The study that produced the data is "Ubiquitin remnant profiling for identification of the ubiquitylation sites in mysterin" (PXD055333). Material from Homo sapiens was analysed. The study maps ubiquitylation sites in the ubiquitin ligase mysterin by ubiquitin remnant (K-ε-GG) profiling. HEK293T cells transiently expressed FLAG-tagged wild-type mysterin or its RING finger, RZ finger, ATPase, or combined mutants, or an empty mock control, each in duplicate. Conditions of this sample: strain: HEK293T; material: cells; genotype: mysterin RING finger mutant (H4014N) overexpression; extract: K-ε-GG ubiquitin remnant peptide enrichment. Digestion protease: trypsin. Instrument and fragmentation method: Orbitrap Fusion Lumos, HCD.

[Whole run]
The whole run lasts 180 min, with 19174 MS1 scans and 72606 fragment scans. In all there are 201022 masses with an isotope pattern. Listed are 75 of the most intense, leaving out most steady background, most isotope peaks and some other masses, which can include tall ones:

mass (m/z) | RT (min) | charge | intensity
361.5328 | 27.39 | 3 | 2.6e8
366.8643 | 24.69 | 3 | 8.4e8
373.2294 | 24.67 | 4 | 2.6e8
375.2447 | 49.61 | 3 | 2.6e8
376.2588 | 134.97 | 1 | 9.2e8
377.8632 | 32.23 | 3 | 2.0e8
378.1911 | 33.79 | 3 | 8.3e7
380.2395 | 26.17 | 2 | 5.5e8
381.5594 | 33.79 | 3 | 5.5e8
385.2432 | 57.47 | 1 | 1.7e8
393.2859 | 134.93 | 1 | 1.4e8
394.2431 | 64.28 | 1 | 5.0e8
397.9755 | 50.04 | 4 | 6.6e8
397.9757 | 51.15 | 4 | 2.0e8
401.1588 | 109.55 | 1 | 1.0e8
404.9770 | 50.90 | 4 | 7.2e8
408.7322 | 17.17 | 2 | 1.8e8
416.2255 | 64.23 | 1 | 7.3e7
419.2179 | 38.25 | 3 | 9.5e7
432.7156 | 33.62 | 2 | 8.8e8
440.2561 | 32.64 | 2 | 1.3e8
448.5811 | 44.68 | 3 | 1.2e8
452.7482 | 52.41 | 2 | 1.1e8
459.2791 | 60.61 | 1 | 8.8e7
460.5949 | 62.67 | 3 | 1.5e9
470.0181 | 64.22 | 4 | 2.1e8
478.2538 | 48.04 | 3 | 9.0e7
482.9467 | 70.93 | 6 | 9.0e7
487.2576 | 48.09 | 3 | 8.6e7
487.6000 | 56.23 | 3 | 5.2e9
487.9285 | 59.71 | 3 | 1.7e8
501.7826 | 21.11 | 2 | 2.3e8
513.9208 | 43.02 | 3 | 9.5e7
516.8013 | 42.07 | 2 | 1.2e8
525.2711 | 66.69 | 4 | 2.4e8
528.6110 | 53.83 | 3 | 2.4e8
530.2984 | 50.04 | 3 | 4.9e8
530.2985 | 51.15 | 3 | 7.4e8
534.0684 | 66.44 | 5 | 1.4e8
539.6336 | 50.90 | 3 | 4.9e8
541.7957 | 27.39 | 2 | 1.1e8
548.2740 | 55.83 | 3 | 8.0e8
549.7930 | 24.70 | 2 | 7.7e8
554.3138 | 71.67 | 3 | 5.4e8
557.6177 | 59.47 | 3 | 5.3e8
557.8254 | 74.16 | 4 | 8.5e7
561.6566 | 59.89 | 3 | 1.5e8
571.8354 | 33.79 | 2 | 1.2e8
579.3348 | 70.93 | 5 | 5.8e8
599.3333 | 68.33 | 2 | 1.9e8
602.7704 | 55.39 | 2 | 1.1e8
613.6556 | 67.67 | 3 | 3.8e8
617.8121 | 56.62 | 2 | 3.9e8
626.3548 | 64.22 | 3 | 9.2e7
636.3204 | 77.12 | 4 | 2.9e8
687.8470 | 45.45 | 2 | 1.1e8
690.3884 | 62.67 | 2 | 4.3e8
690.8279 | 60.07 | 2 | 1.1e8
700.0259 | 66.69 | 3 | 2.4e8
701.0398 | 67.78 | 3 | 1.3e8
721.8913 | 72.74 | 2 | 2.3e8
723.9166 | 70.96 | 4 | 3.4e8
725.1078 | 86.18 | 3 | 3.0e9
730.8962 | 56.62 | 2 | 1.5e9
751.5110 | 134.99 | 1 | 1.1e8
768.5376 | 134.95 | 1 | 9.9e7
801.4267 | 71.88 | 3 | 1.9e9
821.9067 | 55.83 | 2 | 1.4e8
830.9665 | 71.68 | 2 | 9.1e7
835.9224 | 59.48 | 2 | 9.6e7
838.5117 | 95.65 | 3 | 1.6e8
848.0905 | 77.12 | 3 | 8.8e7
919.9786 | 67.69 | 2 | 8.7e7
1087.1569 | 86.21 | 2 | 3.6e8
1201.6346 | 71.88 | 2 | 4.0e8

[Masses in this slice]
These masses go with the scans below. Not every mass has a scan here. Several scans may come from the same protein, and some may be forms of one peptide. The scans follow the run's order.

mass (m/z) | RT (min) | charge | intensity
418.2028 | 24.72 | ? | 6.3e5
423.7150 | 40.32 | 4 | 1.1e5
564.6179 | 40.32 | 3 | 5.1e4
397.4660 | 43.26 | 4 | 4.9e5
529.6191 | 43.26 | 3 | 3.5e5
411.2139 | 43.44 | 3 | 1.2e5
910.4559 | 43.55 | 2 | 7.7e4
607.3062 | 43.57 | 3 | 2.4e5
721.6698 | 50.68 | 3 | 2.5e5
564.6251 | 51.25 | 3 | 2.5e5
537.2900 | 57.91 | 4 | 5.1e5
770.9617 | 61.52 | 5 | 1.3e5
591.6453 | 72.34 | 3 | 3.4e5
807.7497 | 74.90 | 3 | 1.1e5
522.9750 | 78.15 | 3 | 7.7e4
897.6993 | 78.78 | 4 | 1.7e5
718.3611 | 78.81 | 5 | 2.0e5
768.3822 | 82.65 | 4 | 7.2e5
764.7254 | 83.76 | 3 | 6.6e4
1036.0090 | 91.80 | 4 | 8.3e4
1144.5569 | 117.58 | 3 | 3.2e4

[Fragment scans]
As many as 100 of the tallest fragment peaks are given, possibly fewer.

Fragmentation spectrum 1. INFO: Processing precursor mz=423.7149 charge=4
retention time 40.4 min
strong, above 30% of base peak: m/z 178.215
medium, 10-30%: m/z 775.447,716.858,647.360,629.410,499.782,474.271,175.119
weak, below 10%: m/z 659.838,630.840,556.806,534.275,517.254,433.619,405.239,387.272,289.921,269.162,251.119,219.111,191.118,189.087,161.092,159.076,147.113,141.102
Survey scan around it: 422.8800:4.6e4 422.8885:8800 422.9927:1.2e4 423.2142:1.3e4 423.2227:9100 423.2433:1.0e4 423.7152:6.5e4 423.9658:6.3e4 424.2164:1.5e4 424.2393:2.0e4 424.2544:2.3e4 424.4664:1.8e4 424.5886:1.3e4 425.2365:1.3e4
Assignment: TSADGNEK[GG]KIEMVR, 0.90; or TSADGNEKK[GG]IEMVR, 0.10
Source protein: 14-3-3 protein gamma (YWHAG, P61981)
Peak identities under the best match: 175.12 is y1+, 534.28 is y4+, 647.36 is y5+, 775.45 is y6+, 630.84 is y9++, 716.86 is y11++, 189.09 is b2+, 161.09 is a2+

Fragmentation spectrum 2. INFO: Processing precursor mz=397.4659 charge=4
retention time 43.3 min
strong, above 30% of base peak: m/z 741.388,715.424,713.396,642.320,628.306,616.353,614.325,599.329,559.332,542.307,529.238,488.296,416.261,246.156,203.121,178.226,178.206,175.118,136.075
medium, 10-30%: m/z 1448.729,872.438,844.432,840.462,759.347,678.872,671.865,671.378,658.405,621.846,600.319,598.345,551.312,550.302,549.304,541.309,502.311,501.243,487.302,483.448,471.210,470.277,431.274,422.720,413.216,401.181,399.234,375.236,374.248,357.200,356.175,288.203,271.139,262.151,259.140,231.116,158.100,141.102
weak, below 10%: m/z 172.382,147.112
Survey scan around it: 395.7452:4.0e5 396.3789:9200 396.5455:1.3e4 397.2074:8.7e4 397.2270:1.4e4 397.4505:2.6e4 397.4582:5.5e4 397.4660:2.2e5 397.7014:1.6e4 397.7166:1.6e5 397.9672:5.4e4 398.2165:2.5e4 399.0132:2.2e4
Assignment: MVDREQLVQK[GG]AR, 0.99
Source protein: 14-3-3 protein gamma (YWHAG, P61981)
Peak identities: 175.12 is y1+, 246.16 is y2+, 488.30 is y3+, 616.35 is y4+, 715.42 is y5+, 678.87 is y10++, 231.12 is b2+, 759.35 is b6+, 872.44 is b7+, 598.35 is y4-H2O+, 599.33 is y4-NH3+, 470.28 is y7-NH3++, 203.12 is a2+, 844.43 is a7+, 401.18 is int(DRE), 529.24 is int(DREQ), 541.31 is int(VQK[GG]A)

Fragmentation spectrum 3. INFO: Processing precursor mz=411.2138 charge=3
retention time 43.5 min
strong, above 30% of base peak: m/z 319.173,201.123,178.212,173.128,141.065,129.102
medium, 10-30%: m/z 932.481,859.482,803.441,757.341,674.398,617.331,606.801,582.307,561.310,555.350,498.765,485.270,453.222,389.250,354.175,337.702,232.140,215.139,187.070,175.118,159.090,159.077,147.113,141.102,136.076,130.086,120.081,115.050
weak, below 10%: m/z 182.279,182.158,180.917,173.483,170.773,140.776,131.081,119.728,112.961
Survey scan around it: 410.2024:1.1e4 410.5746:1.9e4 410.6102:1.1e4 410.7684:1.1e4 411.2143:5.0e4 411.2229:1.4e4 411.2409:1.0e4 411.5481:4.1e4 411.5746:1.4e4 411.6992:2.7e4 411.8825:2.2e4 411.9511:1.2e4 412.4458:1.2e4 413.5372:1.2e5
Assignment: ADIEEIK[GG]SGR, 0.99
Source protein: Nucleobindin-2 (NUCB2, P80303)
Peak identities: 175.12 is y1+, 232.14 is y2+, 319.17 is y3+, 561.31 is y4+, 674.40 is y5+, 337.70 is y5++, 803.44 is y6+, 932.48 is y7+, 187.07 is b2+, 159.08 is a2+, 485.27 is int(EIK[GG])

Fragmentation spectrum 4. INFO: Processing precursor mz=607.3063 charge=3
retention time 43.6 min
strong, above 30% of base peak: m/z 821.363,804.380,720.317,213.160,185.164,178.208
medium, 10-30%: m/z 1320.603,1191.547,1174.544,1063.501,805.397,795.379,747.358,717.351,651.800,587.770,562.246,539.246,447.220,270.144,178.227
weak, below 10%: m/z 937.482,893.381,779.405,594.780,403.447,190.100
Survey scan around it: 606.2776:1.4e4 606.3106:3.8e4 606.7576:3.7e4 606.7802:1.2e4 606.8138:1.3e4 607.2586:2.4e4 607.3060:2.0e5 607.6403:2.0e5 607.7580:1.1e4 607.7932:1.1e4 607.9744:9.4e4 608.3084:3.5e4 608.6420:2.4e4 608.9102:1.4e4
Assignment: VISSIEQK[GG]TSADGNEK, 0.99
Source protein: 14-3-3 protein gamma (YWHAG, P61981)
Peak identities: 447.22 is y4+, 562.25 is y5+, 720.32 is y7+, 821.36 is y8+, 1063.50 is y9+, 1320.60 is y11+, 717.35 is y12++, 804.38 is y14++, 213.16 is b2+, 1174.54 is y10-NH3+, 587.77 is y10-NH3++, 651.80 is y11-H2O++, 795.38 is y14-H2O++, 185.16 is a2+

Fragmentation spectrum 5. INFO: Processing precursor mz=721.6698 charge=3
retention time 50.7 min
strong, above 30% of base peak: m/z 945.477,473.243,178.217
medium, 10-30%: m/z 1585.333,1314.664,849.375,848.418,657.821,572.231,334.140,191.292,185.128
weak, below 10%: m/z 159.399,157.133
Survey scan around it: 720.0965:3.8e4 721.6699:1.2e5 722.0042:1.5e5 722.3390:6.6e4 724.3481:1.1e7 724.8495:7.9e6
Assignment: IAFDAESDPSNAPGSGTEK[GG]R, 0.60
Source protein: Engulfment and cell motility protein 2 (ELMO2, Q96JJ3), if the peptide is right
Peak identities: 848.42 is y7+, 945.48 is y8+, 473.24 is y8++, 1314.66 is y12+, 657.82 is y12++, 185.13 is b2+, 849.38 is b8+, 157.13 is a2+, 334.14 is int(AFD)

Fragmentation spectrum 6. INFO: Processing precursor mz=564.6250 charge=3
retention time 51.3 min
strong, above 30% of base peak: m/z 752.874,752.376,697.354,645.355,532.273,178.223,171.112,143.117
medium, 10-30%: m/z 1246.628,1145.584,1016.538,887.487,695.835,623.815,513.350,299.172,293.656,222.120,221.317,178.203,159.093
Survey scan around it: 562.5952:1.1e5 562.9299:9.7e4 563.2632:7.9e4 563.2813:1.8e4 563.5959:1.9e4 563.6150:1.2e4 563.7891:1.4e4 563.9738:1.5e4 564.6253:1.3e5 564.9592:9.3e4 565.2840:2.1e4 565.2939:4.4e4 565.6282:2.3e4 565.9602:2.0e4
Assignment: AVQFTEEK[GG]LGQAEK, 0.99
Source protein: Endophilin-B1 (SH3GLB1, Q9Y371)
Peak identities: 532.27 is y5+, 645.36 is y6+, 887.49 is y7+, 1016.54 is y8+, 1145.58 is y9+, 1246.63 is y10+, 623.82 is y10++, 697.35 is y11++, 171.11 is b2+, 299.17 is b3+, 752.38 is y12-H2O++, 752.87 is y12-NH3++, 143.12 is a2+

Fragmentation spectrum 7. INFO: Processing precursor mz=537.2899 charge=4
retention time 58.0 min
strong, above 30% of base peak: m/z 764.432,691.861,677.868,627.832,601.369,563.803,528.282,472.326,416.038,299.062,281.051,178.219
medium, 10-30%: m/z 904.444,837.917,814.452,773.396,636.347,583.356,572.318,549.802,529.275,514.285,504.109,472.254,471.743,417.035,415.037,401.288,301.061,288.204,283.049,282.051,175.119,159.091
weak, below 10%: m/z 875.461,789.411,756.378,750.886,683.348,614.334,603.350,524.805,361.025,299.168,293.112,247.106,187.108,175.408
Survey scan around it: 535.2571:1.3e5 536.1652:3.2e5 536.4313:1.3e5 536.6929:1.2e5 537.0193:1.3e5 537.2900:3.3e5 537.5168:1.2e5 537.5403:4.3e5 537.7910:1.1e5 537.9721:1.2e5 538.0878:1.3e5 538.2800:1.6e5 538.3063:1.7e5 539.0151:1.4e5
Assignment: RK[GG]EREELAQQYEAILR, 0.99
Source protein: Synaptic vesicle glycoprotein 2A (SV2A, Q7L0J3)
Peak identities: 175.12 is y1+, 288.20 is y2+, 401.29 is y3+, 472.33 is y4+, 601.37 is y5+, 764.43 is y6+, 471.74 is b6++, 563.80 is b8++, 627.83 is b9++, 691.86 is b10++, 773.40 is b11++, 837.92 is b12++, 583.36 is y5-H2O+, 875.46 is y7-NH3+, 683.35 is b10-NH3++, 293.11 is int(YE), 528.28 is int(REEL)

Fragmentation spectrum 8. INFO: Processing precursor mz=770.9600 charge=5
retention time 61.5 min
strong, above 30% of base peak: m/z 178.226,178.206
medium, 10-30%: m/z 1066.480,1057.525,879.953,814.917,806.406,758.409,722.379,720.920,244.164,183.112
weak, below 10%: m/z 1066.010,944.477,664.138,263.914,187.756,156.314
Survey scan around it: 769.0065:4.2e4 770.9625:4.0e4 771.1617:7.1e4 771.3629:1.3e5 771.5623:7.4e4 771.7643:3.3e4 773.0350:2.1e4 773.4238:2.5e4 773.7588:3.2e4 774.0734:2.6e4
Assignment: unidentified

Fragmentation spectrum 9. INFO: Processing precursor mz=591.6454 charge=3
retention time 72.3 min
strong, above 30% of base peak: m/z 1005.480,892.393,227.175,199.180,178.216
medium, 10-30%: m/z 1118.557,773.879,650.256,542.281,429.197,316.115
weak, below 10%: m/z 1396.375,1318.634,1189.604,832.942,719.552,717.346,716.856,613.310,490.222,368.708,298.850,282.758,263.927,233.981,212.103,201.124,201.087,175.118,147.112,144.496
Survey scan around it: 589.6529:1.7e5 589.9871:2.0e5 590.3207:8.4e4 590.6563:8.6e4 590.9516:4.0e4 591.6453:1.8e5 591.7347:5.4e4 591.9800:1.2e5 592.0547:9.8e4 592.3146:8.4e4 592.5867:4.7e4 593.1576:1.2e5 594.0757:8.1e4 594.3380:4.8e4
Assignment: LLIDEAILK[GG]C[Carbamidomethyl]DAER, 0.99
Source protein: Serine--tRNA ligase, cytoplasmic (SARS1, P49591)
Peak identities: 175.12 is y1+, 490.22 is y4+, 650.26 is y5+, 892.39 is y6+, 1005.48 is y7+, 1118.56 is y8+, 1189.60 is y9+, 1318.63 is y10+, 717.35 is y11++, 773.88 is y12++, 227.18 is b2+, 199.18 is a2+, 201.09 is int(EA), 316.12 is int(DEA), 429.20 is int(IDEA)

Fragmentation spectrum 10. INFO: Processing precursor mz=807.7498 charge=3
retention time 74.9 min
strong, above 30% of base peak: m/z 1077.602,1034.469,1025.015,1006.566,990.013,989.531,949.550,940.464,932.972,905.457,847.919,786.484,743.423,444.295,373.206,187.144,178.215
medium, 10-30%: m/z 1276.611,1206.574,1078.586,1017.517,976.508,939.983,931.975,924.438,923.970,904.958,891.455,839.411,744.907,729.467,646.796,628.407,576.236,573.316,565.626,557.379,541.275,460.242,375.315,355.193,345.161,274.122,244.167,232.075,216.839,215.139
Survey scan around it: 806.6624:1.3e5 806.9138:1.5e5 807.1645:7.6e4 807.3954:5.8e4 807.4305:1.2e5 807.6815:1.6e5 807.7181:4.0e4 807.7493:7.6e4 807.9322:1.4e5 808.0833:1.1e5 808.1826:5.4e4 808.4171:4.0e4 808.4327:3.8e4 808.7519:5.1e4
Assignment: TIC[Carbamidomethyl]AILENYQTEK[GG]GITVPEK, 0.90
Source protein: Serine--tRNA ligase, cytoplasmic (SARS1, P49591)
Peak identities: 373.21 is y3+, 573.32 is y5+, 743.42 is y7+, 931.98 is y15++, 215.14 is b2+, 1206.57 is b10+, 1025.02 is b17++, 355.19 is y3-H2O+, 541.28 is b5-H2O+, 187.14 is a2+

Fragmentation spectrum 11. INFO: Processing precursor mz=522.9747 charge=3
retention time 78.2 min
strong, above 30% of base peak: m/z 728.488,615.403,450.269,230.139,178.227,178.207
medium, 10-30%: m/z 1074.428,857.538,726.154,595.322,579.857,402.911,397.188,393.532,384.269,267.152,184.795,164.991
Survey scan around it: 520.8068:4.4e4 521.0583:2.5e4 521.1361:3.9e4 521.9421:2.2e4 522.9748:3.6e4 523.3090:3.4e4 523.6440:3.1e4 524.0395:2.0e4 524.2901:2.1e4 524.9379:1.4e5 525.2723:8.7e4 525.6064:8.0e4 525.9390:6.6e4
Assignment: EK[GG]IQPEILELIK, 0.90
Source protein: Engulfment and cell motility protein 2 (ELMO2, Q96JJ3) (or a close relative)
Peak identities: 615.40 is y5+, 728.49 is y6+, 857.54 is y7+, 595.32 is b4-H2O+

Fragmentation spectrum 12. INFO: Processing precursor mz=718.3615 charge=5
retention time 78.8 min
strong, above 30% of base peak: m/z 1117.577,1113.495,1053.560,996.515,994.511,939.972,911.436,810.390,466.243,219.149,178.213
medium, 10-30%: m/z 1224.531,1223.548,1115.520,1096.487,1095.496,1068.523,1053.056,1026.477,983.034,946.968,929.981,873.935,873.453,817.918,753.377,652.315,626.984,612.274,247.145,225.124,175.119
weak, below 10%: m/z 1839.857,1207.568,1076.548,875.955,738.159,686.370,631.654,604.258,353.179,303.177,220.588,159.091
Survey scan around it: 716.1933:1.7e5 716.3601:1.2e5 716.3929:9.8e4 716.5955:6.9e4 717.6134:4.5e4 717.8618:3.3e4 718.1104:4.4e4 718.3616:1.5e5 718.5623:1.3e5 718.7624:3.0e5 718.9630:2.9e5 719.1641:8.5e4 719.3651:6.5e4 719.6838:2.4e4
Assignment: VFSVTHIK[GG]TIHQEDELIEIQSDTGTWYQR, 0.99
Source protein: Synaptic vesicle glycoprotein 2A (SV2A, Q7L0J3)
Peak identities: 175.12 is y1+, 303.18 is y2+, 466.24 is y3+, 652.32 is y4+, 753.38 is y5+, 810.39 is y6+, 911.44 is y7+, 1026.48 is y8+, 1113.50 is y9+, 247.15 is b2+, 939.97 is b15++, 626.98 is b15+++, 996.52 is b16++, 1053.06 is b17++, 1117.58 is b18++, 1095.50 is y9-H2O+, 1223.55 is y10-H2O+, 1224.53 is y10-NH3+, 612.27 is y10-H2O++, 219.15 is a2+, 159.09 is Imm-W, 1053.56 is b17++ M+1

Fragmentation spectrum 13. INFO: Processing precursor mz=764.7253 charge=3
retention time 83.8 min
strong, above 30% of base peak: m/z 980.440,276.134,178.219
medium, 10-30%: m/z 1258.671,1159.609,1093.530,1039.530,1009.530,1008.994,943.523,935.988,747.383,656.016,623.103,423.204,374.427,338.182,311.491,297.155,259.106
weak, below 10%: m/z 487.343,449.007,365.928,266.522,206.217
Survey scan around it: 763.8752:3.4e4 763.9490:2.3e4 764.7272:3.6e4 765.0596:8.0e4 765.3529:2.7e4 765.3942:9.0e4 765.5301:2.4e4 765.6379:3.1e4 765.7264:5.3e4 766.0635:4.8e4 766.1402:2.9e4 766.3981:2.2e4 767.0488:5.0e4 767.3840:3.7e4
Assignment: FQFPAQVTDVSENAK[GG]DLIR, 0.90
Source protein: Serine/threonine-protein kinase MRCK alpha (CDC42BPA, Q5VT25)
Peak identities: 943.52 is y7+, 1159.61 is y9+, 1258.67 is y10+, 276.13 is b2+, 423.20 is b3+, 259.11 is b2-NH3+, 297.16 is int(PAQ)

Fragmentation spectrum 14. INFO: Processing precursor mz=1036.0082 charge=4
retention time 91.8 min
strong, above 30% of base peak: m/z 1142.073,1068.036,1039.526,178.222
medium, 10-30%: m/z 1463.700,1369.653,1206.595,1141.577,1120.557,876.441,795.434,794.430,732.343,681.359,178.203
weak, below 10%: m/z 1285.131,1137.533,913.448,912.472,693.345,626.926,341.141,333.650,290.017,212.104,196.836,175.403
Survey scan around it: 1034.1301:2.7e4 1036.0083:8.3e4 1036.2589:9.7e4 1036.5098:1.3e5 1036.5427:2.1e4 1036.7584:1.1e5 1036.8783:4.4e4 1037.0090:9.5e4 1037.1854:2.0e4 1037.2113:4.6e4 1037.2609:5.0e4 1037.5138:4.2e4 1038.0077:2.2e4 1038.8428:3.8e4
Assignment: INNPELLGQYMIDAGTEFGPGTAYGNALIKC[Carbamidomethyl]GETQK[GG]R, 0.40; or INNPELLGQYMIDAGTEFGPGTAYGNALIK[GG]C[Carbamidomethyl]GETQKR, 0.15
Source protein: Endophilin-B1 (SH3GLB1, Q9Y371), if the peptide is right
Peak identities under the best match: 1120.56 is y8+, 876.44 is y14++, 1039.53 is y18++, 693.35 is y18+++, 1068.04 is y19++, 1141.58 is y20++, 1285.13 is y23++, 681.36 is b6+, 794.43 is b7+, 1369.65 is y25-NH3++, 212.10 is int(GPG), 1142.07 is y20++ M+1

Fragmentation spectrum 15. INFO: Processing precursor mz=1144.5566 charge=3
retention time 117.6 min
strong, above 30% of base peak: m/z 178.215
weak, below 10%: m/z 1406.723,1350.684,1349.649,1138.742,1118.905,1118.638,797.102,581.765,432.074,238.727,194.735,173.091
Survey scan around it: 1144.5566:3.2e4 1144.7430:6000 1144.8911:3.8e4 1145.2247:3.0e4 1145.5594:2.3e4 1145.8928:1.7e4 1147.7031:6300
Assignment: TAFDDAIAELDTLNEDSYK[GG]DSTLIM[Oxidation]QLLR, 0.60
Source protein: 14-3-3 protein gamma (YWHAG, P61981), if the peptide is right
Peak identities: 1349.65 is y22++, 173.09 is b2+

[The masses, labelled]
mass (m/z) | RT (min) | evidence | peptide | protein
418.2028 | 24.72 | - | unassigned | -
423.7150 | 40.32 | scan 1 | TSADGNEK[GG]KIEMVR (site uncertain) | YWHAG
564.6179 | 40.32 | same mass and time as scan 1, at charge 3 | TSADGNEK[GG]KIEMVR (site uncertain) | YWHAG
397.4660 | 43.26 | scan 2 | MVDREQLVQK[GG]AR | YWHAG
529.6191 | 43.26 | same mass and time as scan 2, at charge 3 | MVDREQLVQK[GG]AR | YWHAG
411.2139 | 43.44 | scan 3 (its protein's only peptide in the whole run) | ADIEEIK[GG]SGR | NUCB2 (rests on one peptide)
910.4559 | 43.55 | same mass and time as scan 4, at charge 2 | VISSIEQK[GG]TSADGNEK | YWHAG
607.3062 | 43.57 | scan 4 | VISSIEQK[GG]TSADGNEK | YWHAG
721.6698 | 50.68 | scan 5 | IAFDAESDPSNAPGSGTEK[GG]R (uncertain) | ELMO2, if the peptide is right
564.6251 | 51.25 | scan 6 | AVQFTEEK[GG]LGQAEK | SH3GLB1
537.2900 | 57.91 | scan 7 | RK[GG]EREELAQQYEAILR | SV2A
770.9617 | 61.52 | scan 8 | unassigned | -
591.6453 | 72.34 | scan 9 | LLIDEAILK[GG]C[Carbamidomethyl]DAER | SARS1
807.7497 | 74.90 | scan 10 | TIC[Carbamidomethyl]AILENYQTEK[GG]GITVPEK | SARS1
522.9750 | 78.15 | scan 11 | EK[GG]IQPEILELIK | ELMO2 (or a close relative)
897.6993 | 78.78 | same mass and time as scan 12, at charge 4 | VFSVTHIK[GG]TIHQEDELIEIQSDTGTWYQR | SV2A
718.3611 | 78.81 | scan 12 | VFSVTHIK[GG]TIHQEDELIEIQSDTGTWYQR | SV2A
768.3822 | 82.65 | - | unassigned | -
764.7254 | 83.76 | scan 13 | FQFPAQVTDVSENAK[GG]DLIR | CDC42BPA
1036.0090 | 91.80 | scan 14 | INNPELLGQYMIDAGTEFGPGTAYGNALIKC[Carbamidomethyl]GETQK[GG]R (only a guess) | SH3GLB1, if the peptide is right
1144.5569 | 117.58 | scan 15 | TAFDDAIAELDTLNEDSYK[GG]DSTLIM[Oxidation]QLLR (uncertain) | YWHAG, if the peptide is right

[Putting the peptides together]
- Scans 1, 2 and 4: 3 peptides of 14-3-3 protein gamma (YWHAG, P61981). These scans cover residues 1-12 and 62-83 of its 247 residues. Scan 15 may belong here too.
- Scans 7 and 12: 2 peptides of Synaptic vesicle glycoprotein 2A (SV2A, Q7L0J3). These scans cover residues 142-157 and 391-419 of its 742 residues.
- Scans 9 and 10: 2 peptides of Serine--tRNA ligase, cytoplasmic (SARS1, P49591). These scans cover residues 108-121 and 436-455 of its 514 residues.